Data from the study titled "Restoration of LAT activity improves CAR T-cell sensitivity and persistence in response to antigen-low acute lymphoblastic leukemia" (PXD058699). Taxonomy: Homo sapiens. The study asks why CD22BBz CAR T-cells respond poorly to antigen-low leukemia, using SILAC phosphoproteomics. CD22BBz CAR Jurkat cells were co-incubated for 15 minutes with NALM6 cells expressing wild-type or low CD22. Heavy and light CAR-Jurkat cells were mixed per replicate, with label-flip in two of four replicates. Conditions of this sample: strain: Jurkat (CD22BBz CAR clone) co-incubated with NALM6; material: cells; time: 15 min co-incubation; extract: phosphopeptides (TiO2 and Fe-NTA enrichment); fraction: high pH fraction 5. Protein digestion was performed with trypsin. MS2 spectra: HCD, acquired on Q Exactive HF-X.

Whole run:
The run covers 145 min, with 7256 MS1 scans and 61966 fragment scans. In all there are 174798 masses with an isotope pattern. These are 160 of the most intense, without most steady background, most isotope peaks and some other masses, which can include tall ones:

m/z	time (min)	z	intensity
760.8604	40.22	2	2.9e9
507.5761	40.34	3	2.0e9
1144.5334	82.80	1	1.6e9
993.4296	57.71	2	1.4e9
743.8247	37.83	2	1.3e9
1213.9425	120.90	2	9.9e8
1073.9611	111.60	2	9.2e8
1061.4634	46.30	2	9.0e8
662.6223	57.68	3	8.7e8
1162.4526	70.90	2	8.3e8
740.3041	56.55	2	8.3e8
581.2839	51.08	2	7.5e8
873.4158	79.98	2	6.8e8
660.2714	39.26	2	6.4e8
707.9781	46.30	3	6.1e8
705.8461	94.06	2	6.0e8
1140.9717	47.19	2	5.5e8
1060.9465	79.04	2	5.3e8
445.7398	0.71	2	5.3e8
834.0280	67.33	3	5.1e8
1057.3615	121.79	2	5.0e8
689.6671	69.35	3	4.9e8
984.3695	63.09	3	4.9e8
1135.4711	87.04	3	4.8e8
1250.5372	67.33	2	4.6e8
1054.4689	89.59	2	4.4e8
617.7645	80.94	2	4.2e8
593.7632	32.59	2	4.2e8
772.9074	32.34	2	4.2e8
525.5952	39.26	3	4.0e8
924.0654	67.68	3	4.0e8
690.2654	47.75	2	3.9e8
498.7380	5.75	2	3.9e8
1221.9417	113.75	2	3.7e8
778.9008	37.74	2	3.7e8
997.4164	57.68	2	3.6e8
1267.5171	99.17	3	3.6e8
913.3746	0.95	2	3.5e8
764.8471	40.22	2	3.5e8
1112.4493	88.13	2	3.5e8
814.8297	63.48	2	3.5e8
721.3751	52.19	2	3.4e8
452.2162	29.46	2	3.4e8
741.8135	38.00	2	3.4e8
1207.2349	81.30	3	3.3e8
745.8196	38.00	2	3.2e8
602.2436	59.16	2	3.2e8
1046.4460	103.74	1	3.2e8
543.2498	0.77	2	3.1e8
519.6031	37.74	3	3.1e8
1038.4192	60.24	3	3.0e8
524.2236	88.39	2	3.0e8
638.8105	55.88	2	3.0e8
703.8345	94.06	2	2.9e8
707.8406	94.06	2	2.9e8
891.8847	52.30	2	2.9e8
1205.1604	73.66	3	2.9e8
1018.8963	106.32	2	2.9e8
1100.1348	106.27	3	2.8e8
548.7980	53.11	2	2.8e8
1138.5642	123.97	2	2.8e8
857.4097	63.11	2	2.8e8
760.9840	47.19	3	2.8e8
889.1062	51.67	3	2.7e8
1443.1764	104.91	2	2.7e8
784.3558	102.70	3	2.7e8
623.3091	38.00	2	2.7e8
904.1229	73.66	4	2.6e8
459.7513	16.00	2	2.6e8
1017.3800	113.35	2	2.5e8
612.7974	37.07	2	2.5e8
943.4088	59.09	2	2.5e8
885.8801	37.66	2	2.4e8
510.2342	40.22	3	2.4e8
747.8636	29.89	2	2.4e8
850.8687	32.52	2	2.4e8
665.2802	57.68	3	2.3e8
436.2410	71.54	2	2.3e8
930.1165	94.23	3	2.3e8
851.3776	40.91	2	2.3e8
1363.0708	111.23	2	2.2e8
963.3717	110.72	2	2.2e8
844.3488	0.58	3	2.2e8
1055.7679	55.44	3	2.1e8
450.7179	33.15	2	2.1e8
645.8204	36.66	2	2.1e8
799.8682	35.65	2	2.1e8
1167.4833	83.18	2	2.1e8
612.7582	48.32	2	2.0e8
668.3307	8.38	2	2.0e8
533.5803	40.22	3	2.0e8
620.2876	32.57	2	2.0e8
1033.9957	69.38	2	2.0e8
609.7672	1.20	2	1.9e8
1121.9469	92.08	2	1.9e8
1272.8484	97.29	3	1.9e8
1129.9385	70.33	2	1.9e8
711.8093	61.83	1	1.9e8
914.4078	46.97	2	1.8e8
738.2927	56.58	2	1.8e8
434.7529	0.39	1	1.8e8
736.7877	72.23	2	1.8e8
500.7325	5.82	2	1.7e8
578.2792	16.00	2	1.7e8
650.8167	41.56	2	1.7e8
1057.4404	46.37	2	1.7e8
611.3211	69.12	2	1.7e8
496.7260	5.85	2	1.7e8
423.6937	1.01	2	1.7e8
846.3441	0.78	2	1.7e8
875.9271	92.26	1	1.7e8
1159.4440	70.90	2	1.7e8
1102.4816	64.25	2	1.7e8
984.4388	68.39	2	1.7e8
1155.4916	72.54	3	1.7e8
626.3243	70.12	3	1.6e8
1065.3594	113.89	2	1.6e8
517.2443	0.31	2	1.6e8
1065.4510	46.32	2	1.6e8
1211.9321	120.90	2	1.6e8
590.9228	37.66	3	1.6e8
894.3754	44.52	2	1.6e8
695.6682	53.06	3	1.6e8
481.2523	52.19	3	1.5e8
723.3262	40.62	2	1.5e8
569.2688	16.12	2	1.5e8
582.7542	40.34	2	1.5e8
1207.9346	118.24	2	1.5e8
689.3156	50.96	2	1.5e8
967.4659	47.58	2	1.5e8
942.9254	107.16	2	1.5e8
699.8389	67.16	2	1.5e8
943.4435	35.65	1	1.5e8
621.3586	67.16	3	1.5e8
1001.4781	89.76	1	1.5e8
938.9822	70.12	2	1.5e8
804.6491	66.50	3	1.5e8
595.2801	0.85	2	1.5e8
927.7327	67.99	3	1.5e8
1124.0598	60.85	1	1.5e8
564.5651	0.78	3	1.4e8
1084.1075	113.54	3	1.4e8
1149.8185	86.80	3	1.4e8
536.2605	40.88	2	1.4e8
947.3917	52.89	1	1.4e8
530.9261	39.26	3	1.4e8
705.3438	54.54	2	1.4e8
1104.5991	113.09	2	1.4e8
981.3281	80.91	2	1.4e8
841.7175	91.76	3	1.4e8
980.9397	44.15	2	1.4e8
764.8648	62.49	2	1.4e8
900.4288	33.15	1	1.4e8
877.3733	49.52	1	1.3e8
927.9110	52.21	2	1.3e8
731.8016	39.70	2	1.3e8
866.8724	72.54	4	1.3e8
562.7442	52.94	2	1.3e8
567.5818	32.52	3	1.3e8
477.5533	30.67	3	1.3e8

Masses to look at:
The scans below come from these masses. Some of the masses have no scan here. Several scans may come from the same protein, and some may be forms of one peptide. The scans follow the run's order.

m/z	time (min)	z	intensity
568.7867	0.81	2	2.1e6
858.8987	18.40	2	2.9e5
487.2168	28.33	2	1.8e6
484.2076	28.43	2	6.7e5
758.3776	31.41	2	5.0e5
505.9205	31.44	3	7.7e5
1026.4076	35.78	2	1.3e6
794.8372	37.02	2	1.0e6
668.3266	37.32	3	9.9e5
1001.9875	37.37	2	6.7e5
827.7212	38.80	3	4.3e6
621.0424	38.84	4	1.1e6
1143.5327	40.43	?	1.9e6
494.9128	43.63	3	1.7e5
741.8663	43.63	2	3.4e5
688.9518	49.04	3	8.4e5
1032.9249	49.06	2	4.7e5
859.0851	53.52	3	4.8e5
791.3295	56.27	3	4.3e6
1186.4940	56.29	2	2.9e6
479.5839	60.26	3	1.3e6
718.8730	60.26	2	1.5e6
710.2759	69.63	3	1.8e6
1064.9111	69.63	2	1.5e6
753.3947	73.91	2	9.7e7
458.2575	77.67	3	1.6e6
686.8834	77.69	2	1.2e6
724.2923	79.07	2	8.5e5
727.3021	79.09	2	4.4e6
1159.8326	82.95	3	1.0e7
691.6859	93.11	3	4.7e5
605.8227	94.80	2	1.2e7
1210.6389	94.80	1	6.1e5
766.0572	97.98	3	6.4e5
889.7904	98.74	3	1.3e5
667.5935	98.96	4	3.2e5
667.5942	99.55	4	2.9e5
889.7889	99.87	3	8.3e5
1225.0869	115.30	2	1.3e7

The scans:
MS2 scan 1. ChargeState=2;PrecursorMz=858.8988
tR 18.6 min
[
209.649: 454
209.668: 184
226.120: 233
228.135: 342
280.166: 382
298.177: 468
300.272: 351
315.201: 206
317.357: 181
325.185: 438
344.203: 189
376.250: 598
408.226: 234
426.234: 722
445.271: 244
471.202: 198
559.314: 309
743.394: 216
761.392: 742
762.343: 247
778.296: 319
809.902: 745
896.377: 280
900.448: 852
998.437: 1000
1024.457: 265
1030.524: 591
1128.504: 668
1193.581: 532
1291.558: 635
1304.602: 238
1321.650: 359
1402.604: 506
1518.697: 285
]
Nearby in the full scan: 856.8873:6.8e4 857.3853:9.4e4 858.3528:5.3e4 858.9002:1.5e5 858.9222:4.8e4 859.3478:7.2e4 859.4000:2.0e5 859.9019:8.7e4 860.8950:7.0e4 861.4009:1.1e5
Peak assignments:
mz,ion
226.120,PQ internal
228.135,VQ internal
280.166,b3-H2O
298.177,b3
325.185,PVQ internal
376.250,y3
408.226,b4-H2O
426.234,b4
445.271,y4-H3PO4
559.314,y5-H3PO4
809.902,prec-H3PO4++
896.377,y7-NH3
1024.457,y8-NH3
1030.524,y9-H3PO4
1128.504,y9
1193.581,y10-H3PO4
1291.558,y10
1321.650,y11-H3PO4
1402.604,y11-NH3
1518.697,y12
Ranked matches:
- TPVQYSQQQNS[Phospho]PQK[Label:2H(4)] (90%)

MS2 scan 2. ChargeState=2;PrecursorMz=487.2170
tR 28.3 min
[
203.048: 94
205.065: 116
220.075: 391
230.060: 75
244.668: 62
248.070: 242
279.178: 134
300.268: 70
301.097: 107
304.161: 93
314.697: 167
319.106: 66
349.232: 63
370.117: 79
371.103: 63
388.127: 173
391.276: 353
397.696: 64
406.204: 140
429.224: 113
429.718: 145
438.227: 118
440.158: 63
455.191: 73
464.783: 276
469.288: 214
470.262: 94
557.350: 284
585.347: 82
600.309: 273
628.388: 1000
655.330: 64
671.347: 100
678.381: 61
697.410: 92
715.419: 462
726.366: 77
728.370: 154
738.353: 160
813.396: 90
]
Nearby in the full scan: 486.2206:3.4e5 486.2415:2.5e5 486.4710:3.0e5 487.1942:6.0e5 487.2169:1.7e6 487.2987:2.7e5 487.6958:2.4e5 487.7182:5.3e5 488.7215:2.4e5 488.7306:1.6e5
Peak assignments:
mz,ion
220.075,a2
230.060,b2-H2O
244.668,y4++
248.070,b2
279.178,y5-H3PO4++
301.097,b3-H2O
314.697,y6-H3PO4++
319.106,b3
388.127,b4-H3PO4
391.276,y3
438.227,prec-H3PO4++
557.350,y5-H3PO4
628.388,y6-H3PO4
655.330,y5
715.419,y7-H3PO4
726.366,y6
813.396,y7
Ranked matches:
- C[Carbamidomethyl]SAS[Phospho]PPLR[Label:13C(6)] (99%)

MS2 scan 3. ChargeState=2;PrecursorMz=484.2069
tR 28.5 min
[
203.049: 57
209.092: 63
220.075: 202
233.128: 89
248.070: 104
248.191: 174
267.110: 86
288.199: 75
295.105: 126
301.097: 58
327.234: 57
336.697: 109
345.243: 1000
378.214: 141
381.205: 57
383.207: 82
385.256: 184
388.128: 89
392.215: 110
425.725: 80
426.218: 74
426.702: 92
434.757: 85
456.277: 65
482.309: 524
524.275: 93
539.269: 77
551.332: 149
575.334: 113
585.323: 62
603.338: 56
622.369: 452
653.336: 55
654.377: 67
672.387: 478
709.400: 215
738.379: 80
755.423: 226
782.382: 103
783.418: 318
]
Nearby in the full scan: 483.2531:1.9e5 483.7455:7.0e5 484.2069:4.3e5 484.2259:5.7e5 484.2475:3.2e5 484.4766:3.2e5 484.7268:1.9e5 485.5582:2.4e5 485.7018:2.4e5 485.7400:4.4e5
Peak assignments:
mz,ion
220.075,a2
248.070,b2
288.199,y2
301.097,b3-H2O
385.256,y3
388.128,b4-H3PO4
482.309,y4
551.332,y5-H3PO4
622.369,y6-H3PO4
709.400,y7-H3PO4
Ranked matches:
- C[Carbamidomethyl]SAS[Phospho]PPLR (99%)

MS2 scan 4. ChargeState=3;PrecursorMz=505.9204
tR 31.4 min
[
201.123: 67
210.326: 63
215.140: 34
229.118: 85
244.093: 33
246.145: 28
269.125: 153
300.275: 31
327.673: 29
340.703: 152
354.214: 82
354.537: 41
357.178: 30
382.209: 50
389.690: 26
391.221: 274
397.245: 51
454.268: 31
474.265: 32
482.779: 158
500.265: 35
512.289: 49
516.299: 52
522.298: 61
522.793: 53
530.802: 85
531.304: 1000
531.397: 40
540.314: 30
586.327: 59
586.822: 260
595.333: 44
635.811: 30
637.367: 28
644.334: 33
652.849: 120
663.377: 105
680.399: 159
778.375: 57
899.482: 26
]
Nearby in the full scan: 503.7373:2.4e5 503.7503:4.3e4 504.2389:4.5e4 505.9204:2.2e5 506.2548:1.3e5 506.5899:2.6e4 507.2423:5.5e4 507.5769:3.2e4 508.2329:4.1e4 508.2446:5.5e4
Peak assignments:
mz,ion
201.123,a2
229.118,b2
244.093,DQ internal
269.125,PGN internal
340.703,y6-H3PO4++
357.178,b3
382.209,PGNL internal
389.690,y6++
397.245,y7-H3PO4++
454.268,y8-H3PO4++
482.779,y9-H3PO4++
531.304,y10-H3PO4++
595.333,y11-H3PO4++
635.811,y11-NH3++
652.849,y12-H3PO4++
680.399,y6-H3PO4
778.375,y6
Ranked matches:
- LDQPGNLPGS[Phospho]NR[Label:13C(6)]R[Label:13C(6)] (99%)

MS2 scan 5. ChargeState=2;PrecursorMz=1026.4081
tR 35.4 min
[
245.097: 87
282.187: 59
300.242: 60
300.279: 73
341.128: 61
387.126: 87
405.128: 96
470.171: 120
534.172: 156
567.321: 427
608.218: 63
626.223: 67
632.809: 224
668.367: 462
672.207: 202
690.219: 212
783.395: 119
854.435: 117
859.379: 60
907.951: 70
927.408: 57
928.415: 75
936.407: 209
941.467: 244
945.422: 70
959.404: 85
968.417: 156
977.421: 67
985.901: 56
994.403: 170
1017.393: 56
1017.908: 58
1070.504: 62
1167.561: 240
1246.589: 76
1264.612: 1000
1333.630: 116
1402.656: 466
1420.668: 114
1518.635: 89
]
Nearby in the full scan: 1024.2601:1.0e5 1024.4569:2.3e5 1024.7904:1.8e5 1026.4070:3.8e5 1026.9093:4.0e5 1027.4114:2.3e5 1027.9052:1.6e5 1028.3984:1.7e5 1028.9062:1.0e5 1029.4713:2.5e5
Peak assignments:
mz,ion
245.097,b2
282.187,y2
341.128,b3-CH4SO
405.128,b3
470.171,b4-CH4SO
534.172,b4
567.321,y5
632.809,y12++
668.367,y6
690.219,b6-H3PO4
783.395,y7
854.435,y8
941.467,y9
977.421,prec-H3PO4++
994.403,prec-CH4SO++
1017.393,prec-H2O++
1017.908,prec-NH3++
1070.504,y10
1167.561,y11
1246.589,y12-H2O
1264.612,y12
1333.630,y13-H3PO4
1420.668,y14-H3PO4
1518.635,y14
Ranked matches:
- M[Oxidation]PC[Carbamidomethyl]ESS[Phospho]PPESADTPTSTR[Label:13C(6)] (95%)
- M[Oxidation]PC[Carbamidomethyl]ES[Phospho]SPPESADTPTSTR[Label:13C(6)] (5%)
The fragments leave the site open.

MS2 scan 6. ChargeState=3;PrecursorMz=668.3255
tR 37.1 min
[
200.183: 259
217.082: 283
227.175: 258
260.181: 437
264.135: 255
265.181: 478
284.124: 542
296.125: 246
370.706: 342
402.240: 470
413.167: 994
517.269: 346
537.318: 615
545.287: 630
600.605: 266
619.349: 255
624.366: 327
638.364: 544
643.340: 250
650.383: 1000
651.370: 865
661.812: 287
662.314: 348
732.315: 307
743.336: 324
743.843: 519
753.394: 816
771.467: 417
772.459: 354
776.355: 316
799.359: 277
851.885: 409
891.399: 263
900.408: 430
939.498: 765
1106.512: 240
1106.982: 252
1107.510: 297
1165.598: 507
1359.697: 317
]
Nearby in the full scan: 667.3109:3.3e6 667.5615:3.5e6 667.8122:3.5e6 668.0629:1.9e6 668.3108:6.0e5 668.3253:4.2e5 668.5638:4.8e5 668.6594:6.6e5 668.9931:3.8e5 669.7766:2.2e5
Peak assignments:
mz,ion
370.706,b7-H3PO4++
537.318,y5
638.364,y6
662.314,prec-H2O+++
753.394,y7
939.498,y9
1165.598,y11
1359.697,y13
Ranked matches:
- IAC[Carbamidomethyl]K[Label:2H(4)]S[Phospho]PPPESVDTPTSTK[Label:2H(4)] (90%)

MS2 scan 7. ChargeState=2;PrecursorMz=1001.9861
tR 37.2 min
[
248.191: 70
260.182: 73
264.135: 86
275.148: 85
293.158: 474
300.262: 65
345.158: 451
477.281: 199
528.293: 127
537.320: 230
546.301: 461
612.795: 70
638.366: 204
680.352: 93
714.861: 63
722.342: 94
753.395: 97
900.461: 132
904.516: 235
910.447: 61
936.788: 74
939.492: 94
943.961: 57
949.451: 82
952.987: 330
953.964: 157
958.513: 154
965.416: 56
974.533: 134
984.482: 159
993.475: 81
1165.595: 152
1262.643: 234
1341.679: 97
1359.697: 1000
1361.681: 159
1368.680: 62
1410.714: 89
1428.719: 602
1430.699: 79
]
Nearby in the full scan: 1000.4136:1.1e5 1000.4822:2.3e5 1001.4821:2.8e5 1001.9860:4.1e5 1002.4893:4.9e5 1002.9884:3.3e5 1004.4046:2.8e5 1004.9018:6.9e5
Same neutral mass as scan 6, at another charge and at about the same time. Recurring here: scan 6's y5, y6, y7, y9, y11 and y13.
Peak assignments:
mz,ion
293.158,C[Carbamidomethyl]K[Label:2H(4)] internal
345.158,b3
477.281,b4
537.320,y5
546.301,b5-H3PO4
638.366,y6
680.352,y13++
714.861,y14-H3PO4++
753.395,y7
939.492,y9
993.475,prec-NH3++
1165.595,y11
1262.643,y12
1341.679,y13-H2O
1359.697,y13
1368.680,b13-H3PO4
1428.719,y14-H3PO4
Ranked matches:
- IAC[Carbamidomethyl]K[Label:2H(4)]S[Phospho]PPPESVDTPTSTK[Label:2H(4)] (99%)

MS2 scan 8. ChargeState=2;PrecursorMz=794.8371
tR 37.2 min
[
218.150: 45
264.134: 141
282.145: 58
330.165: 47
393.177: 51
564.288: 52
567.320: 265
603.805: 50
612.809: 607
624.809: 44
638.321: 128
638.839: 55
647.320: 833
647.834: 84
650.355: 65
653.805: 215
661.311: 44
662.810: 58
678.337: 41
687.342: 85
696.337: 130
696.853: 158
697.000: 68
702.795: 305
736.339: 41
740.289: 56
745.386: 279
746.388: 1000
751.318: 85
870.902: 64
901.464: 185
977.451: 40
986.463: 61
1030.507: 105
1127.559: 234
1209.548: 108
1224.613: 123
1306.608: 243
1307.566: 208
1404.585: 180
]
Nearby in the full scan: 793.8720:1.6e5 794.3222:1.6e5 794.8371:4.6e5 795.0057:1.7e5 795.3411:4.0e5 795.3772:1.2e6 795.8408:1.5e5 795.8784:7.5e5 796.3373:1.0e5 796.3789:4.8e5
Peak assignments:
mz,ion
264.134,b3-H2O
282.145,b3
567.320,y5
650.355,y6-H3PO4
653.805,y12-H3PO4++
702.795,y12++
751.318,y13++
1209.548,y11-H3PO4
1306.608,y12-H3PO4
1404.585,y12
Ranked matches:
- SPPPESMDT[Phospho]PTSTR[Label:13C(6)] (80%)
- SPPPES[Phospho]MDTPTSTR[Label:13C(6)] (10%)
The fragments leave the site open.

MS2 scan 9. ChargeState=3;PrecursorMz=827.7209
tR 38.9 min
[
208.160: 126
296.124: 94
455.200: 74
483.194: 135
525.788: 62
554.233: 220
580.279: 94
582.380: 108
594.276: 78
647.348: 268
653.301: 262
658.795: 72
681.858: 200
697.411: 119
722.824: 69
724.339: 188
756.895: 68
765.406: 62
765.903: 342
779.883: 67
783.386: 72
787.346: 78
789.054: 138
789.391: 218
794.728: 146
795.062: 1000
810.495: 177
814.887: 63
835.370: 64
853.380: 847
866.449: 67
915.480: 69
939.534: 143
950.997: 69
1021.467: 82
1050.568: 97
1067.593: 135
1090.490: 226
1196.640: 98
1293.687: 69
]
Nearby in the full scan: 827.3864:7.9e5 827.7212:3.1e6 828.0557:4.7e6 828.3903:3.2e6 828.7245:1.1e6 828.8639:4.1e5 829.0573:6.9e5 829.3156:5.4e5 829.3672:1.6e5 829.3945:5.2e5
Peak assignments:
mz,ion
208.160,y2
455.200,a6
483.194,b6
525.788,y9-NH3++
554.233,b7
582.380,y5
594.276,b14-H3PO4++
647.348,y11++
653.301,b8
658.795,b15-H3PO4++
681.858,y12-H3PO4++
697.411,y6
722.824,b16-H3PO4++
724.339,b9
765.903,y14-H3PO4++
787.346,b17-H3PO4++
795.062,prec-H3PO4+++
810.495,y7
814.887,y14++
835.370,b10-H2O
853.380,b10
915.480,y17-H3PO4++
939.534,y8
950.997,y18-H3PO4++
1021.467,b12
1050.568,y9-NH3
1067.593,y9
1090.490,b13-H3PO4
1196.640,y10
1293.687,y11
Ranked matches:
- SGGSGHAVAEPAS[Phospho]PEQELDQNK[Label:2H(4)]GK[Label:2H(4)] (99%)

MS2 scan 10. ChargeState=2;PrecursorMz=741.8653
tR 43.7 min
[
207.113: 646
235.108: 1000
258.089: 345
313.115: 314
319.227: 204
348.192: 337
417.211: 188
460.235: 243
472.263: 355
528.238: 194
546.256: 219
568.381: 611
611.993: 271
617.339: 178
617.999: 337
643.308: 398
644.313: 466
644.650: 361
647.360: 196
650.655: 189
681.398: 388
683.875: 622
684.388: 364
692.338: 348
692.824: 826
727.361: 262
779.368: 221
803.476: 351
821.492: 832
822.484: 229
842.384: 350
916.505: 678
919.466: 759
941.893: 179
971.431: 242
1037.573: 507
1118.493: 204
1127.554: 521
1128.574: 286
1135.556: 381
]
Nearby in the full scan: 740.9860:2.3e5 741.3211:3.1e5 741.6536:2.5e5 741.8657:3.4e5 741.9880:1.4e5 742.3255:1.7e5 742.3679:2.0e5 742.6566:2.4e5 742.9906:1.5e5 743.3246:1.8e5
Peak assignments:
mz,ion
207.113,a2
235.108,b2
348.192,b3
417.211,b4-H2O
460.235,y8++
546.256,b5-H2O
568.381,y5
643.308,b6-H2O
821.492,y8-H3PO4
919.466,y8
Ranked matches:
- SFLSEPSS[Phospho]PGR[Label:13C(6)]TK[Label:2H(4)] (85%)
- SFLSEPS[Phospho]SPGR[Label:13C(6)]TK[Label:2H(4)] (5%)
The fragments leave the site open.

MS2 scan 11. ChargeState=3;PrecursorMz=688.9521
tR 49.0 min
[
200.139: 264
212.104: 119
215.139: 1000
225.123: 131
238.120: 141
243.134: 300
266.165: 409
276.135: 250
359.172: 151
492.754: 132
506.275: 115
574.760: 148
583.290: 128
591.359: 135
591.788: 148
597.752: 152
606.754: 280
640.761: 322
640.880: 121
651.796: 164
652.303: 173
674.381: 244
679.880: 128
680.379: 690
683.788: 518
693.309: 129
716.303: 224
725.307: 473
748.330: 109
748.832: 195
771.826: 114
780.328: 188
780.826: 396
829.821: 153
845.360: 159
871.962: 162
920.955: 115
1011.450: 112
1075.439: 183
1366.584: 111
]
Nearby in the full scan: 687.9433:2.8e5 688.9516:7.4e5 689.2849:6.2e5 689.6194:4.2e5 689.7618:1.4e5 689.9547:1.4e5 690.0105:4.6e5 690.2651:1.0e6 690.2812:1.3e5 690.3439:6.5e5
Peak assignments:
mz,ion
215.139,a2
225.123,b2-H2O
243.134,b2
266.165,y2
276.135,FQ internal
597.752,y10-H2O++
606.754,y10++
651.796,y12-CH4SO++
652.303,y12-CH4SO++ M+1
683.788,y12++
716.303,y6
725.307,y13-H3PO4++
829.821,y14-NH3++
845.360,y7
1075.439,y9
1366.584,y12
Ranked matches:
- ELFQT[Phospho]PGHTEESM[Oxidation]TDDK[Label:2H(4)] (99%)

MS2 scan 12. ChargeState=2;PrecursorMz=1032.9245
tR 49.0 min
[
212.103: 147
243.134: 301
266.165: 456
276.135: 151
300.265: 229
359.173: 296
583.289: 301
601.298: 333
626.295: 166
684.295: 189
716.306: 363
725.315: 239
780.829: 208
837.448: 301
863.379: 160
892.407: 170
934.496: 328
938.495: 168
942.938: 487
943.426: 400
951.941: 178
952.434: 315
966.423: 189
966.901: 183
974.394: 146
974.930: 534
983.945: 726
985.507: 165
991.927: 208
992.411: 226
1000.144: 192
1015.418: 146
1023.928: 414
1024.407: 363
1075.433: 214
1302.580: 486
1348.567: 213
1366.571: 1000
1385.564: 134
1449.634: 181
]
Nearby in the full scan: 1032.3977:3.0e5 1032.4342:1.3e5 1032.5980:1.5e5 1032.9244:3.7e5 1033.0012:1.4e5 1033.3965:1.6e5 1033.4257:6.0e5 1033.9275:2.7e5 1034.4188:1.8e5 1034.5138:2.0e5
Same neutral mass as scan 11, in a different charge state and at about the same time. Recurring here: that scan's b2, y2, y6, y9 and y12.
Peak assignments:
mz,ion
243.134,b2
266.165,y2
276.135,FQ internal
601.298,b5-H3PO4
716.306,y6
725.315,y13-H3PO4++
974.394,y8
1024.407,prec-NH3++
1075.433,y9
1302.580,y12-CH4SO
1348.567,y12-H2O
1366.571,y12
Ranked matches:
- ELFQT[Phospho]PGHTEESM[Oxidation]TDDK[Label:2H(4)] (90%)

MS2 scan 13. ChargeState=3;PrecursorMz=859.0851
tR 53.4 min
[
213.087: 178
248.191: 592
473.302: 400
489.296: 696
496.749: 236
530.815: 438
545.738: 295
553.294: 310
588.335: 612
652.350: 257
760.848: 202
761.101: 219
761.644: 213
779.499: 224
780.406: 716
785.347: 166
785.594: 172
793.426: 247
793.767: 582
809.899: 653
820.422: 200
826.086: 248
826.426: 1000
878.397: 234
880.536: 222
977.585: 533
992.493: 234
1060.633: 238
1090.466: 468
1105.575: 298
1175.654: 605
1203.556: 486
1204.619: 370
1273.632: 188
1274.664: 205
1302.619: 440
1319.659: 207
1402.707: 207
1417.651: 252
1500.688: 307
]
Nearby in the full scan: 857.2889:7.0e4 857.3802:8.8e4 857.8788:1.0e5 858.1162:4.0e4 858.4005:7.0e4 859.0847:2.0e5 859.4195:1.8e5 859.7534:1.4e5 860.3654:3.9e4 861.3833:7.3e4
Peak assignments:
mz,ion
213.087,PD internal
248.191,y2
473.302,y4
489.296,y9++
496.749,b9-H3PO4++
530.815,y10-H3PO4++
545.738,b9++
553.294,b10-H3PO4++
588.335,y11-H3PO4++
652.350,b6-H3PO4
779.499,y7
780.406,b7-H3PO4
826.426,prec-H3PO4+++
878.397,b7
880.536,y8
977.585,y9
992.493,b9-H3PO4
1060.633,y10-H3PO4
1090.466,b9
1105.575,b10-H3PO4
1175.654,y11-H3PO4
1203.556,b10
1273.632,y11
1302.619,b11
1319.659,b12-H3PO4
1417.651,b12
1500.688,b13-H3PO4
Ranked matches:
- VSYR[Label:13C(6)]AS[Phospho]QPDLVDT[Phospho]PTSSK[Label:2H(4)]PQPK[Label:2H(4)] (95%)
- VS[Phospho]YR[Label:13C(6)]ASQPDLVDT[Phospho]PTSSK[Label:2H(4)]PQPK[Label:2H(4)] (5%)
The fragments leave the site open.

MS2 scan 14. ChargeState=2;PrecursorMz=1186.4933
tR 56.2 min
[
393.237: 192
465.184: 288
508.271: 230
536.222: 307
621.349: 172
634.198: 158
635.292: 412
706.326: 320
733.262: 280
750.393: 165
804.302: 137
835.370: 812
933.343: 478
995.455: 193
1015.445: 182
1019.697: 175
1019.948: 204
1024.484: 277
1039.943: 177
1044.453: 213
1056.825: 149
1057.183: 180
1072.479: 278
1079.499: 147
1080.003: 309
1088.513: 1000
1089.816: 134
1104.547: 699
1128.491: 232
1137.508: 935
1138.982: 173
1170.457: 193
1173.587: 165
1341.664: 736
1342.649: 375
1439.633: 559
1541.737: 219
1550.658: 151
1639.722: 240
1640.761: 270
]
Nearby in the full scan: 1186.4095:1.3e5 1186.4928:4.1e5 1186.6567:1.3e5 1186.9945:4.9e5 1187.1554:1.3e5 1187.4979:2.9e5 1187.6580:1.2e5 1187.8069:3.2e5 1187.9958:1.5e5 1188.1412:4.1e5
Peak assignments:
mz,ion
393.237,y3
465.184,b6-H3PO4
508.271,y4
536.222,b7-H3PO4
621.349,y5
634.198,b7
635.292,b8-H3PO4
706.326,b9-H3PO4
733.262,b8
750.393,y6
804.302,b9
835.370,b10-H3PO4
933.343,b10
1104.547,y9
1137.508,prec-H3PO4++
1170.457,b13-H3PO4
1341.664,y12-H3PO4
1439.633,y12
1541.737,y14-H3PO4
1550.658,y13-H2O
1639.722,y14
Ranked matches:
- S[Phospho]GGSGHAVAEPAS[Phospho]PEQELDQNK[Label:2H(4)] (75%)
- SGGS[Phospho]GHAVAEPAS[Phospho]PEQELDQNK[Label:2H(4)] (25%)
The fragments leave the site open.

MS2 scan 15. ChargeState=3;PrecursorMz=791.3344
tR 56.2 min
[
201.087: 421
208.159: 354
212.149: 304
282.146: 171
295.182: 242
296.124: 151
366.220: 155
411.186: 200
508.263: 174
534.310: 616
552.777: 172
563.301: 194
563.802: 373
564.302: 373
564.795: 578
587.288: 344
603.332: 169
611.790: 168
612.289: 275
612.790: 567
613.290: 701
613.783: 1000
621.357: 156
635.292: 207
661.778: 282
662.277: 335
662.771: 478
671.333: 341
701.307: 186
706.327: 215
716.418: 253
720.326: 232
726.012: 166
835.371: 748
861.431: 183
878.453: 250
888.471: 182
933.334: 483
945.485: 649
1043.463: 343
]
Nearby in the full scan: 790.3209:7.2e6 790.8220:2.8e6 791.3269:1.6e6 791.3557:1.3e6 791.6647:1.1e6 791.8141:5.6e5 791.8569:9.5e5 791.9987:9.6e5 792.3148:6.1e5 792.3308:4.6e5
Peak assignments:
mz,ion
508.263,y4
552.777,y9++
587.288,y10-H3PO4++
603.332,y5-H2O
621.357,y5
635.292,b8-H3PO4
671.333,y12-H3PO4++
706.327,b9-H3PO4
720.326,y12++
835.371,b10-H3PO4
861.431,y7-NH3
878.453,y7
933.334,b10
Ranked matches:
- S[Phospho]GGSGHAVAEPAS[Phospho]PEQELDQNK[Label:2H(4)] (55%)
- SGGS[Phospho]GHAVAEPAS[Phospho]PEQELDQNK[Label:2H(4)] (30%)
The fragments leave the site open.

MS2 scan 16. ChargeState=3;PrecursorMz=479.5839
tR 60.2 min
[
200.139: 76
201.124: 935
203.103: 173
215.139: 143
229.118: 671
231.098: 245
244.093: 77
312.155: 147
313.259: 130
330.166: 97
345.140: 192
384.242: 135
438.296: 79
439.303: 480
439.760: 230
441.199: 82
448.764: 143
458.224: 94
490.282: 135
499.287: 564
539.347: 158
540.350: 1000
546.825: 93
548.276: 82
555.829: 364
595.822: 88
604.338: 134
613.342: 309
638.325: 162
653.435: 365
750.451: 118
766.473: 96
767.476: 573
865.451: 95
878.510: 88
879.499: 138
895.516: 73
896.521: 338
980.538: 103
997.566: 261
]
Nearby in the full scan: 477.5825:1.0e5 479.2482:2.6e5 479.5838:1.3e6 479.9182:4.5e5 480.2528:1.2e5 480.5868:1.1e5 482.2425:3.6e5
Peak assignments:
mz,ion
201.124,a2
203.103,TE-CO internal
215.139,LT internal
229.118,b2
231.098,TE internal
244.093,EN internal
312.155,DLT-H2O internal
313.259,y2
330.166,DLT internal
345.140,TEN internal
384.242,y7-H3PO4++
439.303,y4-H3PO4
448.764,y8-H3PO4++
458.224,LTEN internal
499.287,y9-H3PO4++
540.350,y5-H3PO4
548.276,y9++
555.829,y10-H3PO4++
613.342,y11-H3PO4++
638.325,y5
653.435,y6-H3PO4
767.476,y7-H3PO4
865.451,y7
896.521,y8-H3PO4
997.566,y9-H3PO4
Ranked matches:
- LDLTENLTGS[Phospho]K[Label:2H(4)]R[Label:13C(6)] (98%)

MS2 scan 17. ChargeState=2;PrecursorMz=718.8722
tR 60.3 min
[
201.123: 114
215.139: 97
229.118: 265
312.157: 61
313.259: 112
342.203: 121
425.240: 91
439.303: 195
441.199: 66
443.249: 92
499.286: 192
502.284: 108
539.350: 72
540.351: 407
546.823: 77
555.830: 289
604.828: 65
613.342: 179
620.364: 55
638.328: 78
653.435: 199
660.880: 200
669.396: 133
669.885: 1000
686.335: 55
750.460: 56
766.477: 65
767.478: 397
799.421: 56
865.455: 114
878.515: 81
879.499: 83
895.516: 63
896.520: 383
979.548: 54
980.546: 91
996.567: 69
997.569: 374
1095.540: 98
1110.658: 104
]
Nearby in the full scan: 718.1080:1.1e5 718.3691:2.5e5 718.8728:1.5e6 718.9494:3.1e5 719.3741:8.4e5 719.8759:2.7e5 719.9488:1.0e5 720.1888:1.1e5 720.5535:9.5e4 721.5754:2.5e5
The same neutral mass as scan 16, at another charge and at about the same time. The peaks in common include scan 16's b2, y2, y5 and y7.
Peak assignments:
mz,ion
201.123,a2
215.139,LT internal
229.118,b2
313.259,y2
342.203,b3
425.240,b4-H2O
439.303,y4-H3PO4
443.249,b4
499.286,y9-H3PO4++
540.351,y5-H3PO4
555.830,y10-H3PO4++
613.342,y11-H3PO4++
638.328,y5
653.435,y6-H3PO4
669.885,prec-H3PO4++
686.335,b6
767.478,y7-H3PO4
799.421,b7
865.455,y7
896.520,y8-H3PO4
997.569,y9-H3PO4
1095.540,y9
1110.658,y10-H3PO4
Ranked matches:
- LDLTENLTGS[Phospho]K[Label:2H(4)]R[Label:13C(6)] (98%)

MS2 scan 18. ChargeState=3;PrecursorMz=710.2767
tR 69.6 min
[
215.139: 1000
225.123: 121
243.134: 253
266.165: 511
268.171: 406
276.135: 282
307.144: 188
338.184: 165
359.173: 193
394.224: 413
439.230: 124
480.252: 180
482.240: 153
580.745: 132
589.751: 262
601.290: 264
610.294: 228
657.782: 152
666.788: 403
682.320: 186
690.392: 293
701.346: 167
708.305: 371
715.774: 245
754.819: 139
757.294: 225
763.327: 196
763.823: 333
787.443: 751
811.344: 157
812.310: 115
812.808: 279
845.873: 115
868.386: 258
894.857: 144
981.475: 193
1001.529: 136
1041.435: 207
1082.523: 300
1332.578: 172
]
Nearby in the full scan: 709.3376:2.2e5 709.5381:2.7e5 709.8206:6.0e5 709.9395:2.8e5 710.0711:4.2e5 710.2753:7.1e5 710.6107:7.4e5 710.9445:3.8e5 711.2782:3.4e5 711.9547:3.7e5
Against scan 11, the neutral mass is about 63.97 Da heavier. Shared peaks include scan 11's b2 and y2. Shifted by that mass, divided by the ion's charge: scan 11's y12++ to 715.774.
Peak assignments:
mz,ion
215.139,a2
225.123,b2-H2O
243.134,b2
266.165,y2
276.135,FQ internal
307.144,y5++
482.240,y4
589.751,y10-H3PO4++
666.788,y12-H3PO4++
715.774,y12++
757.294,y13-H3PO4++
811.344,y7-H3PO4
894.857,y15-H3PO4++
1041.435,y9-H3PO4
1332.578,y12-H3PO4
Ranked matches:
- ELFQT[Phospho]PGHTEES[Phospho]MTDDK[Label:2H(4)] (90%)
- ELFQT[Phospho]PGHT[Phospho]EESMTDDK[Label:2H(4)] (10%)
The fragments leave the site open.

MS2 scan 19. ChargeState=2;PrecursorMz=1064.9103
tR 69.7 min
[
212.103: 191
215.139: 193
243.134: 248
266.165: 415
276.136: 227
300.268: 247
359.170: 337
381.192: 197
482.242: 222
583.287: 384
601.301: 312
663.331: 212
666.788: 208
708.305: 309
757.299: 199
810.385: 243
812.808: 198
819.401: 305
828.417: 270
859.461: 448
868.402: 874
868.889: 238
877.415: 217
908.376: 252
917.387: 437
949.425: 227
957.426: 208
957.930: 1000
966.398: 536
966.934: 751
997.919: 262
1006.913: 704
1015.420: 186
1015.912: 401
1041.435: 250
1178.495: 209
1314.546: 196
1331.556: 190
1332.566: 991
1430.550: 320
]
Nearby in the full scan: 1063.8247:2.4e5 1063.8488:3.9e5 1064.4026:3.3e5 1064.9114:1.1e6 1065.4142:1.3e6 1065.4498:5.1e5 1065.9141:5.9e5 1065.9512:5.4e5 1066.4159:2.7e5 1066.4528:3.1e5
Peak assignments:
mz,ion
215.139,a2
243.134,b2
266.165,y2
381.192,y3
482.242,y4
601.301,b5-H3PO4
666.788,y12-H3PO4++
757.299,y13-H3PO4++
1015.912,prec-H3PO4++
1041.435,y9-H3PO4
1178.495,y10-H3PO4
1332.566,y12-H3PO4
1430.550,y12
Ranked matches:
- ELFQT[Phospho]PGHTEES[Phospho]MTDDK[Label:2H(4)] (50%)
- ELFQT[Phospho]PGHT[Phospho]EESMTDDK[Label:2H(4)] (50%)
The fragments leave the site open.

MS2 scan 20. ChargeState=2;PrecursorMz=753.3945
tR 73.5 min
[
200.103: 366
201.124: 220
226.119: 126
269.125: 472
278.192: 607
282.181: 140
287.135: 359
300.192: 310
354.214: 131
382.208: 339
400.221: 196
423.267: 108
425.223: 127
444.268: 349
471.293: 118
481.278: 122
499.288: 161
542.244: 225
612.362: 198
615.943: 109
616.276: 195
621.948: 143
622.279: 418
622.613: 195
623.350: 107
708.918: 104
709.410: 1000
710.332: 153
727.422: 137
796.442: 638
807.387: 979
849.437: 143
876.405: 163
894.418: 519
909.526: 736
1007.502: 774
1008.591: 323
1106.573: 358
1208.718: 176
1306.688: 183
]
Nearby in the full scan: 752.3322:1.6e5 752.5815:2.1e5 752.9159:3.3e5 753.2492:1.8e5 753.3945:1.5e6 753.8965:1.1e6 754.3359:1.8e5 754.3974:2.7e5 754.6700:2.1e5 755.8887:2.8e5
Peak assignments:
mz,ion
200.103,b2
201.124,SL internal
269.125,b3-H2O
278.192,y2
282.181,SLV-H2O internal
287.135,b3
300.192,SLV internal
382.208,b4-H2O
400.221,b4
444.268,y4-H3PO4
471.293,a5
481.278,b5-H2O
499.288,b5
542.244,y4
709.410,y7-H3PO4
710.332,y6
807.387,y7
876.405,y8-H2O
894.418,y8
909.526,y9-H3PO4
1007.502,y9
1008.591,y10-H3PO4
1106.573,y10
1208.718,y12-H3PO4
1306.688,y12
Ranked matches:
- AQSLVISPPAPS[Phospho]PR[Label:13C(6)] (99%)

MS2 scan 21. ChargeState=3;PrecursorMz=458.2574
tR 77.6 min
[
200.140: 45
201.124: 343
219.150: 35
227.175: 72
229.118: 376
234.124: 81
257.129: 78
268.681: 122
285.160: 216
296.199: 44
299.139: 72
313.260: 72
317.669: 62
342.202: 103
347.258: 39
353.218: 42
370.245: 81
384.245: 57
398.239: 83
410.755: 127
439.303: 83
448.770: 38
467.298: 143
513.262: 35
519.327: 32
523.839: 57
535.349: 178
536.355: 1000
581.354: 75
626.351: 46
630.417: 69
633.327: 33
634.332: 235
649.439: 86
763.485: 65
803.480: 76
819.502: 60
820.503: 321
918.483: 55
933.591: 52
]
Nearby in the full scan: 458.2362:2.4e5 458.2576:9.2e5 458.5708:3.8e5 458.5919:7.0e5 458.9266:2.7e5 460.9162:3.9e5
Peak assignments:
mz,ion
201.124,a2
227.175,LL internal
229.118,b2
268.681,y5-H3PO4++
313.260,y2
317.669,y5++
342.202,b3
398.239,LLGN internal
410.755,y8-H3PO4++
439.303,y4-H3PO4
467.298,y9-H3PO4++
523.839,y10-H3PO4++
536.355,y5-H3PO4
581.354,y11-H3PO4++
626.351,b6
634.332,y5
649.439,y6-H3PO4
763.485,y7-H3PO4
820.503,y8-H3PO4
918.483,y8
933.591,y9-H3PO4
Ranked matches:
- LDLLGNLPGS[Phospho]K[Label:2H(4)]R[Label:13C(6)] (99%)

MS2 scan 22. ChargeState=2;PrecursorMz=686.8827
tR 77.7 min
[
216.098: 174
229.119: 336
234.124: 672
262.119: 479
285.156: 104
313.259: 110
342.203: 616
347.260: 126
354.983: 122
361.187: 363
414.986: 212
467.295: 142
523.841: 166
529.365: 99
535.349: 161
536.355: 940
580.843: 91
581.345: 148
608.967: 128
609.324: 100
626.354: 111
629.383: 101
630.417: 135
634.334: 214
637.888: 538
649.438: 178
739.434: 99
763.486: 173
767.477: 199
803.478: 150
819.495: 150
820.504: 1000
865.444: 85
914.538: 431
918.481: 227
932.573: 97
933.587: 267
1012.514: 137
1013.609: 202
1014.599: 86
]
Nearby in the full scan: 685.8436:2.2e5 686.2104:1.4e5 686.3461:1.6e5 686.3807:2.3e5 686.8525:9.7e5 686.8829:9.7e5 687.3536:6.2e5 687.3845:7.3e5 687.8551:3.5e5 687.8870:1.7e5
The same neutral mass as scan 21, in a different charge state and at about the same time. Shared peaks include scan 21's b2, b3, b6, y2, y5 and y8.
Peak assignments:
mz,ion
229.119,b2
285.156,LGN internal
313.259,y2
342.203,b3
467.295,y9-H3PO4++
523.841,y10-H3PO4++
536.355,y5-H3PO4
609.324,b6-NH3
626.354,b6
634.334,y5
649.438,y6-H3PO4
739.434,b7
763.486,y7-H3PO4
820.504,y8-H3PO4
918.481,y8
933.587,y9-H3PO4
Ranked matches:
- LDLLGNLPGS[Phospho]K[Label:2H(4)]R[Label:13C(6)] (99%)

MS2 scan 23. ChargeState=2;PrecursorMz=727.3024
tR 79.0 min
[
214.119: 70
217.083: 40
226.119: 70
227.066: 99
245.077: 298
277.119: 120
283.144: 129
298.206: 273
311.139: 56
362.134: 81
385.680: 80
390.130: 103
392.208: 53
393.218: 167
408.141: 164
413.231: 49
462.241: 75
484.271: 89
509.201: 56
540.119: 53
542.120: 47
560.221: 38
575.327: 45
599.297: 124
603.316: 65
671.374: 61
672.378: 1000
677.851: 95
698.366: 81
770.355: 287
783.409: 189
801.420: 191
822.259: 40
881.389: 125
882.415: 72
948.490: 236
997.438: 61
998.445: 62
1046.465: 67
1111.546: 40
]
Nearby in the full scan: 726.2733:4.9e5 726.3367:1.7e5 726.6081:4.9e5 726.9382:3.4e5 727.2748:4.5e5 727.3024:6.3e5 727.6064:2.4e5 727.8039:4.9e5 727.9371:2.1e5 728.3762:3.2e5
Peak assignments:
mz,ion
217.083,a2
227.066,b2-H2O
245.077,b2
277.119,FE internal
283.144,YF-CO internal
311.139,YF internal
385.680,y6++
390.130,b3-H2O
393.218,y3
408.141,b3
462.241,y4-H3PO4
560.221,y4
575.327,y5-H3PO4
672.378,y6-H3PO4
770.355,y6
801.420,y7-H3PO4
881.389,y7-H2O
948.490,y8-H3PO4
1046.465,y8
1111.546,y9-H3PO4
Ranked matches:
- EDYFEPIS[Phospho]PDR[Label:13C(6)] (99%)

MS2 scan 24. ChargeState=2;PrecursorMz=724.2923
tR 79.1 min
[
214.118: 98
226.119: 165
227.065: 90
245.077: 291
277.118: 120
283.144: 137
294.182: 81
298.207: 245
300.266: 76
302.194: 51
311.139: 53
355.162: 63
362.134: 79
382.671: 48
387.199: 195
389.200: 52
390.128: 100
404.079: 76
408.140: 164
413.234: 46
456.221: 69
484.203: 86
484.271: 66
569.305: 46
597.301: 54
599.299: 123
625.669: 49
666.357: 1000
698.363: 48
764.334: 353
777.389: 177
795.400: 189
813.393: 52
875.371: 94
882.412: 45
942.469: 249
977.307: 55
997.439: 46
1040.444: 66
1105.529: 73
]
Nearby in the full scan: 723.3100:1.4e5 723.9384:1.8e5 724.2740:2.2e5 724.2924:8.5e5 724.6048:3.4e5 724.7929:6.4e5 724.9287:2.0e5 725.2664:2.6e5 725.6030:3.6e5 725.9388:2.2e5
Against scan 23, this peptide measures about 6.02 Da lighter. Shared peaks include that scan's b2 and b3. Shifted by that mass, divided by the ion's charge: scan 23's y3 to 387.199, y6 to 764.334, y6++ to 382.671, y8 to 1040.444.
Peak assignments:
mz,ion
227.065,b2-H2O
245.077,b2
277.118,FE internal
283.144,YF-CO internal
311.139,YF internal
382.671,y6++
387.199,y3
390.128,b3-H2O
408.140,b3
456.221,y4-H3PO4
569.305,y5-H3PO4
666.357,y6-H3PO4
764.334,y6
795.400,y7-H3PO4
875.371,y7-H2O
942.469,y8-H3PO4
1040.444,y8
1105.529,y9-H3PO4
Ranked matches:
- EDYFEPIS[Phospho]PDR (99%)

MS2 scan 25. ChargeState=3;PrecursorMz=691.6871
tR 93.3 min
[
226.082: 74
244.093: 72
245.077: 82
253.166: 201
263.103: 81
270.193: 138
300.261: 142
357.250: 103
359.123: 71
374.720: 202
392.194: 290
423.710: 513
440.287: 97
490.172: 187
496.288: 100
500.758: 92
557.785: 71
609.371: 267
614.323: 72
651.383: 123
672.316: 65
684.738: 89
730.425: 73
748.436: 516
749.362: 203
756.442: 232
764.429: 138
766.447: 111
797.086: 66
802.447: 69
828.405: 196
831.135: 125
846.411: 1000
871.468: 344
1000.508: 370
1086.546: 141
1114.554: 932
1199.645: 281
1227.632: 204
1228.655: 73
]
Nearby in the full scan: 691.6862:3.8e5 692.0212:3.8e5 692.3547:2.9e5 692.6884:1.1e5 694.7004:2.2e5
Peak assignments:
mz,ion
226.082,EN-H2O internal
244.093,EN internal
245.077,DE internal
253.166,b2-NH3
263.103,FD internal
270.193,b2
357.250,y3
359.123,DEN internal
374.720,y7-H3PO4++
423.710,y7++
440.287,y4-H3PO4
490.172,PPNT[Phospho] internal
496.288,b4
500.758,b8++
557.785,b9++
609.371,b5
614.323,b10++
651.383,y6-H3PO4
748.436,y7-H3PO4
749.362,y6
756.442,b6
828.405,y7-H2O
846.411,y7
871.468,b7
1000.508,b8
1114.554,b9
1199.645,a10
1227.632,b10
Ranked matches:
- LRPELFDENLPPNT[Phospho]PLK (99%)

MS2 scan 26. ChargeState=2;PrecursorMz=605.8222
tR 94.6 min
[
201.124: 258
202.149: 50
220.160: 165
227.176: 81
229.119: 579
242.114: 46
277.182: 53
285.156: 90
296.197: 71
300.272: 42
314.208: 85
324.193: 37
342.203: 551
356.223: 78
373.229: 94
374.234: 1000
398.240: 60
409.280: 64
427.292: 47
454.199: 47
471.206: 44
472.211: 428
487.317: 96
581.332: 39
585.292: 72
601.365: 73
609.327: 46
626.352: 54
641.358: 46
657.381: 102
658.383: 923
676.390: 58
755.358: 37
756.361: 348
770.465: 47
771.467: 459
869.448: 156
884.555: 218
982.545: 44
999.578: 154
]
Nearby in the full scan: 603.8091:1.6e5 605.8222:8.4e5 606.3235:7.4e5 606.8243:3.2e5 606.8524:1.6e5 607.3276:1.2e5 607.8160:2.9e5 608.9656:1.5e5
Compared with scan 21, this peptide measures about 162.12 Da lighter. Recurring here: that scan's b2, b3 and b6. Moved by the same mass: scan 21's y5 to 472.211 (y4 here), y8 to 756.361 (y7 here).
Peak assignments:
mz,ion
201.124,a2
220.160,y2-H3PO4
227.176,LL internal
229.119,b2
277.182,y3-H3PO4
285.156,LGN internal
314.208,a3
324.193,b3-H2O
342.203,b3
374.234,y4-H3PO4
398.240,LLGN internal
454.199,y4-H2O
472.211,y4
487.317,y5-H3PO4
585.292,y5
601.365,y6-H3PO4
609.327,b6-NH3
626.352,b6
658.383,y7-H3PO4
756.361,y7
771.467,y8-H3PO4
869.448,y8
884.555,y9-H3PO4
999.578,y10-H3PO4
Ranked matches:
- LDLLGNLPGS[Phospho]K[Label:2H(4)] (99%)

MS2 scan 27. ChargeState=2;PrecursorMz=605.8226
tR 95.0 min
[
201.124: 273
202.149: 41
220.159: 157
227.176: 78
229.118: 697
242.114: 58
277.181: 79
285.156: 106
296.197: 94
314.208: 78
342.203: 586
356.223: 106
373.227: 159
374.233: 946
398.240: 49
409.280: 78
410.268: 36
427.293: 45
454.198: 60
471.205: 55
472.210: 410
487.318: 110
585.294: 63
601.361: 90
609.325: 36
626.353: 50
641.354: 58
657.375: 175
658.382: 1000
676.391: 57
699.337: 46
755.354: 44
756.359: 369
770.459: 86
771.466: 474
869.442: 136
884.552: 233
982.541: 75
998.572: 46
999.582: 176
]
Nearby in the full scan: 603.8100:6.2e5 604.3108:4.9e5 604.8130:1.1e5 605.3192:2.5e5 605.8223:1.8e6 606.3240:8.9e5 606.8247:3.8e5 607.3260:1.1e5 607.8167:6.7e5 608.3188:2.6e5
Same precursor as scan 26 and at about the same time. Recurring here: that scan's b2, b3, b6, y4, y5, y7 and y8.
Peak assignments:
mz,ion
201.124,a2
220.159,y2-H3PO4
227.176,LL internal
229.118,b2
277.181,y3-H3PO4
285.156,LGN internal
314.208,a3
342.203,b3
374.233,y4-H3PO4
398.240,LLGN internal
454.198,y4-H2O
472.210,y4
487.318,y5-H3PO4
585.294,y5
601.361,y6-H3PO4
609.325,b6-NH3
626.353,b6
658.382,y7-H3PO4
699.337,y6
756.359,y7
771.466,y8-H3PO4
869.442,y8
884.552,y9-H3PO4
999.582,y10-H3PO4
Ranked matches:
- LDLLGNLPGS[Phospho]K[Label:2H(4)] (99%)

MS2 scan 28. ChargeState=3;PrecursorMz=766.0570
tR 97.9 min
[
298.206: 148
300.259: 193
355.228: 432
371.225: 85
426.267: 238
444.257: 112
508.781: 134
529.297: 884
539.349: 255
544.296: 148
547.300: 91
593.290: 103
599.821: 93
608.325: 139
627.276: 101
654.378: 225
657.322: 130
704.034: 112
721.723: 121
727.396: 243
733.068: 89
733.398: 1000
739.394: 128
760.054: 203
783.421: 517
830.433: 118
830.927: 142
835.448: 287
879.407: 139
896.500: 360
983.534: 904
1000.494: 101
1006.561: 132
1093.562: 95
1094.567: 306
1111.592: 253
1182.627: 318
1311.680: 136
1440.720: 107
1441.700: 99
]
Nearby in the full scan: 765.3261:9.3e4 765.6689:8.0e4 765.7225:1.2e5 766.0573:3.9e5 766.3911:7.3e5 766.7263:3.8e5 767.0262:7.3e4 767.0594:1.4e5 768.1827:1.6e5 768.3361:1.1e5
Peak assignments:
mz,ion
298.206,y2
355.228,y3
426.267,y4
444.257,b7-H3PO4++
508.781,b8-H3PO4++
529.297,b4-H3PO4
539.349,y5
544.296,b9-H3PO4++
547.300,y10-H2O++
593.290,b9++
608.325,b10-H3PO4++
627.276,b4
654.378,y6
657.322,b10++
704.034,y18+++
733.398,prec-H3PO4+++
760.054,prec-H2O+++
783.421,y7
830.433,b14-H3PO4++
835.448,y15++
879.407,b14++
896.500,y8
983.534,y9
1006.561,y18-H3PO4++
1094.567,y10-NH3
1111.592,y10
1182.627,y11
1311.680,y12
1440.720,y13
Ranked matches:
- WPR[Label:13C(6)]T[Phospho]PK[Label:2H(4)]EEAQSLEDLAGFK[Label:2H(4)] (99%)

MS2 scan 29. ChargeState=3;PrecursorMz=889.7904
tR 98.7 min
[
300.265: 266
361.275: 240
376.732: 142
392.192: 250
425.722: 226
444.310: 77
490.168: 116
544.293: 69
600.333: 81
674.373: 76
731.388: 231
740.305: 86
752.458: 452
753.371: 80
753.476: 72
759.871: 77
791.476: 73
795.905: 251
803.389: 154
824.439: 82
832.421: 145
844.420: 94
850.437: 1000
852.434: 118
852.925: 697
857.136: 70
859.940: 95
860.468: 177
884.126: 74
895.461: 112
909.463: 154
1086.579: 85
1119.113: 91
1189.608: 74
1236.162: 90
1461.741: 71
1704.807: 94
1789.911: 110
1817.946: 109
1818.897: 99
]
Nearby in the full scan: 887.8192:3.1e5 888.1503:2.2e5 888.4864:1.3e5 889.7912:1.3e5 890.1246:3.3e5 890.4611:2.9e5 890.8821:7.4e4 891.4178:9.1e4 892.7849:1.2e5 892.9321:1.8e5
Peak assignments:
mz,ion
361.275,y3
376.732,y7-H3PO4++
425.722,y7++
444.310,y4-H3PO4
490.168,PPNT[Phospho] internal
600.333,b11++
731.388,b13++
752.458,y7-H3PO4
753.371,y6
795.905,b14++
832.421,y7-H2O
844.420,b15-NH3++
850.437,y7
852.925,b15++
857.136,prec-H3PO4+++
860.468,b8
884.126,prec-NH3+++
909.463,b16++
1086.579,b10
1461.741,b13
1817.946,b16
Ranked matches:
- VSFGGHLR[Label:13C(6)]PELFDENLPPNT[Phospho]PLK[Label:2H(4)] (90%)

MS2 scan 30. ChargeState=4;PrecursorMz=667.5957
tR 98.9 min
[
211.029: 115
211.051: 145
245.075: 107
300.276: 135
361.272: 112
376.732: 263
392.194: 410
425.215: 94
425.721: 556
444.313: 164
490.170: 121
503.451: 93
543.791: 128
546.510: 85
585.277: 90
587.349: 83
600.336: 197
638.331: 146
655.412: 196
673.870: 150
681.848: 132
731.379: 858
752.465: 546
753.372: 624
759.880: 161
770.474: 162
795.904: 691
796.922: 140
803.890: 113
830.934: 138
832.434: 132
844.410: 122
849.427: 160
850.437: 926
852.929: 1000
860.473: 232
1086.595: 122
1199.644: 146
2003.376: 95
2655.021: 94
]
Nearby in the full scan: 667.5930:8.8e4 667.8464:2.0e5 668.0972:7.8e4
Same neutral mass as scan 29, at another charge and at about the same time. Recurring here: scan 29's b11++, b13++, b14++, b15++, y3, y6, y7 and y7++.
Peak assignments:
mz,ion
245.075,DE internal
361.272,y3
376.732,y7-H3PO4++
425.721,y7++
444.313,y4-H3PO4
490.170,PPNT[Phospho] internal
543.791,b10++
585.277,b6
600.336,b11++
638.331,y5-H2O
655.412,y6-H3PO4
673.870,b12++
731.379,b13++
752.465,y7-H3PO4
753.372,y6
795.904,b14++
832.434,y7-H2O
844.410,b15-NH3++
850.437,y7
852.929,b15++
860.473,b8
1086.595,b10
1199.644,b11
Ranked matches:
- VSFGGHLR[Label:13C(6)]PELFDENLPPNT[Phospho]PLK[Label:2H(4)] (99%)

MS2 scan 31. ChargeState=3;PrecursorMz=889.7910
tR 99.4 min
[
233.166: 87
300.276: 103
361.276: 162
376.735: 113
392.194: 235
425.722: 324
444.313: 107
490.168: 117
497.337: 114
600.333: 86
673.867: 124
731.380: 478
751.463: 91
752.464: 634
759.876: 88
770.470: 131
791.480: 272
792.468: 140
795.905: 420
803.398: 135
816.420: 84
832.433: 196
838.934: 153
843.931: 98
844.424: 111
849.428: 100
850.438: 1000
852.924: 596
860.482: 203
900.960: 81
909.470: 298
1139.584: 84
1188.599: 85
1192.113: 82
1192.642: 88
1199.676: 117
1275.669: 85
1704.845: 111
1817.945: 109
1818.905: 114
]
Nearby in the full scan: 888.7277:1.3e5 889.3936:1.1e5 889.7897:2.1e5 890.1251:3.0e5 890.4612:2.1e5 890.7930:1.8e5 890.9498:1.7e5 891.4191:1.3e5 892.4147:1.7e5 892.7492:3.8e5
The same precursor as scan 29. Recurring here: that scan's b13++, b14++, b15++, b16, b16++, y3, y7 and y7++.
Peak assignments:
mz,ion
361.276,y3
376.735,y7-H3PO4++
425.722,y7++
444.313,y4-H3PO4
490.168,PPNT[Phospho] internal
600.333,b11++
673.867,b12++
731.380,b13++
752.464,y7-H3PO4
795.905,b14++
832.433,y7-H2O
843.931,b15-H2O++
844.424,b15-NH3++
850.438,y7
852.924,b15++
860.482,b8
900.960,b16-NH3++
909.470,b16++
1188.599,y10-H2O
1199.676,b11
1704.845,b15
1817.945,b16
Ranked matches:
- VSFGGHLR[Label:13C(6)]PELFDENLPPNT[Phospho]PLK[Label:2H(4)] (90%)

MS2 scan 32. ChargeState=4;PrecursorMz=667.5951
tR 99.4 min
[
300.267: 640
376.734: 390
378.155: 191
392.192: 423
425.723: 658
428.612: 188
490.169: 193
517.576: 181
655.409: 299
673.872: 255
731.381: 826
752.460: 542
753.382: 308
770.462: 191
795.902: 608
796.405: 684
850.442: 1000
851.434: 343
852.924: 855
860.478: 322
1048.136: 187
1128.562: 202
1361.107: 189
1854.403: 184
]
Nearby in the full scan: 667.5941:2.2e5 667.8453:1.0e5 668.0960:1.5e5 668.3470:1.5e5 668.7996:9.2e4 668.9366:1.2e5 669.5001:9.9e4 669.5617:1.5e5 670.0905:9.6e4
The same neutral mass as scan 31, at another charge and at about the same time. Recurring here: that scan's b8, b12++, b13++, b14++, b15++, y7 and y7++.
Peak assignments:
mz,ion
376.734,y7-H3PO4++
425.723,y7++
490.169,PPNT[Phospho] internal
655.409,y6-H3PO4
673.872,b12++
731.381,b13++
752.460,y7-H3PO4
753.382,y6
795.902,b14++
796.405,b14++ M+1
850.442,y7
852.924,b15++
860.478,b8
Ranked matches:
- VSFGGHLR[Label:13C(6)]PELFDENLPPNT[Phospho]PLK[Label:2H(4)] (90%)

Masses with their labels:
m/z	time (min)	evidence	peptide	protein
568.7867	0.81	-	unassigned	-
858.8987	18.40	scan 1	TPVQYSQQQNS[Phospho]PQK[Label:2H(4)]	MKI67
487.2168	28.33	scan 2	C[Carbamidomethyl]SAS[Phospho]PPLR[Label:13C(6)]	MKI67
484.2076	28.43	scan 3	C[Carbamidomethyl]SAS[Phospho]PPLR	MKI67
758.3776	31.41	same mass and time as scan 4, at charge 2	LDQPGNLPGS[Phospho]NR[Label:13C(6)]R[Label:13C(6)]	MKI67
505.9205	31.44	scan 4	LDQPGNLPGS[Phospho]NR[Label:13C(6)]R[Label:13C(6)]	MKI67
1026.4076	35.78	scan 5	M[Oxidation]PC[Carbamidomethyl]ESS[Phospho]PPESADTPTSTR[Label:13C(6)] (site uncertain)	MKI67
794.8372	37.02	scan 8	SPPPESMDT[Phospho]PTSTR[Label:13C(6)] (site uncertain)	MKI67
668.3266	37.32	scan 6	IAC[Carbamidomethyl]K[Label:2H(4)]S[Phospho]PPPESVDTPTSTK[Label:2H(4)]	MKI67
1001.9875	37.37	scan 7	IAC[Carbamidomethyl]K[Label:2H(4)]S[Phospho]PPPESVDTPTSTK[Label:2H(4)]	MKI67
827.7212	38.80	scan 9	SGGSGHAVAEPAS[Phospho]PEQELDQNK[Label:2H(4)]GK[Label:2H(4)]	MKI67
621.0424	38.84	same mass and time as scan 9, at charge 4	SGGSGHAVAEPAS[Phospho]PEQELDQNK[Label:2H(4)]GK[Label:2H(4)]	MKI67
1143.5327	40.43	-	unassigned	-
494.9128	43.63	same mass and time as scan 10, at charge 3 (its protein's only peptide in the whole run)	SFLSEPSS[Phospho]PGR[Label:13C(6)]TK[Label:2H(4)] (site uncertain)	VIRMA (rests on one peptide)
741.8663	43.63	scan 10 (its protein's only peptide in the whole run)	SFLSEPSS[Phospho]PGR[Label:13C(6)]TK[Label:2H(4)] (site uncertain)	VIRMA (rests on one peptide)
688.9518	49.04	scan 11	ELFQT[Phospho]PGHTEESM[Oxidation]TDDK[Label:2H(4)]	MKI67
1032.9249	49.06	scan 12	ELFQT[Phospho]PGHTEESM[Oxidation]TDDK[Label:2H(4)]	MKI67
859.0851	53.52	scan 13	VSYR[Label:13C(6)]AS[Phospho]QPDLVDT[Phospho]PTSSK[Label:2H(4)]PQPK[Label:2H(4)] (site uncertain)	MKI67
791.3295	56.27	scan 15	S[Phospho]GGSGHAVAEPAS[Phospho]PEQELDQNK[Label:2H(4)] (site uncertain)	MKI67
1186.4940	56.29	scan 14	S[Phospho]GGSGHAVAEPAS[Phospho]PEQELDQNK[Label:2H(4)] (site uncertain)	MKI67
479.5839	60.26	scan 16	LDLTENLTGS[Phospho]K[Label:2H(4)]R[Label:13C(6)]	MKI67
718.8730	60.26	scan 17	LDLTENLTGS[Phospho]K[Label:2H(4)]R[Label:13C(6)]	MKI67
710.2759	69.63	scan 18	ELFQT[Phospho]PGHTEES[Phospho]MTDDK[Label:2H(4)] (site uncertain)	MKI67
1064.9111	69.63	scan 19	ELFQT[Phospho]PGHTEES[Phospho]MTDDK[Label:2H(4)] (site uncertain)	MKI67
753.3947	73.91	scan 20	AQSLVISPPAPS[Phospho]PR[Label:13C(6)]	MKI67
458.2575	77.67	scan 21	LDLLGNLPGS[Phospho]K[Label:2H(4)]R[Label:13C(6)]	MKI67
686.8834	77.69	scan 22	LDLLGNLPGS[Phospho]K[Label:2H(4)]R[Label:13C(6)]	MKI67
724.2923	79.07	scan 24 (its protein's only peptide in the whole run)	EDYFEPIS[Phospho]PDR	VIRMA (rests on one peptide)
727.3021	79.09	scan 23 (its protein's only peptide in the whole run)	EDYFEPIS[Phospho]PDR[Label:13C(6)]	VIRMA (rests on one peptide)
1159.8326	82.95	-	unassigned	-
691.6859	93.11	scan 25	LRPELFDENLPPNT[Phospho]PLK	MKI67
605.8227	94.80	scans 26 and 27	LDLLGNLPGS[Phospho]K[Label:2H(4)]	MKI67
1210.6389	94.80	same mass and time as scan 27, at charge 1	LDLLGNLPGS[Phospho]K[Label:2H(4)]	MKI67
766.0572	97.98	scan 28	WPR[Label:13C(6)]T[Phospho]PK[Label:2H(4)]EEAQSLEDLAGFK[Label:2H(4)]	MKI67
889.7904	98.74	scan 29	VSFGGHLR[Label:13C(6)]PELFDENLPPNT[Phospho]PLK[Label:2H(4)]	MKI67
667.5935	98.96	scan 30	VSFGGHLR[Label:13C(6)]PELFDENLPPNT[Phospho]PLK[Label:2H(4)]	MKI67
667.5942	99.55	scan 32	VSFGGHLR[Label:13C(6)]PELFDENLPPNT[Phospho]PLK[Label:2H(4)]	MKI67
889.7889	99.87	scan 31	VSFGGHLR[Label:13C(6)]PELFDENLPPNT[Phospho]PLK[Label:2H(4)]	MKI67
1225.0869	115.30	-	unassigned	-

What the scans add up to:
- Scans 1, 2, 3, 4, 5, 6, 7, 8, 9, 11, 12, 13, 14, 15, 16, 17, 18, 19, 20, 21, 22, 25, 26, 27, 28, 29, 30, 31 and 32: 17 peptides of Proliferation marker protein Ki-67 (MKI67, P46013). These scans cover residues 296-319, 347-360, 506-528, 573-586, 824-831, 1088-1106, 1127-1144, 1320-1331, 1371-1388, 1735-1756, 1806-1818, 1928-1939, 1959-1975 and 2105-2118 of its 3256 residues.
- Scans 10, 23 and 24: 2 peptides of Protein virilizer homolog (VIRMA, Q69YN4). These scans cover residues 215-225 and 1572-1584 of its 1812 residues.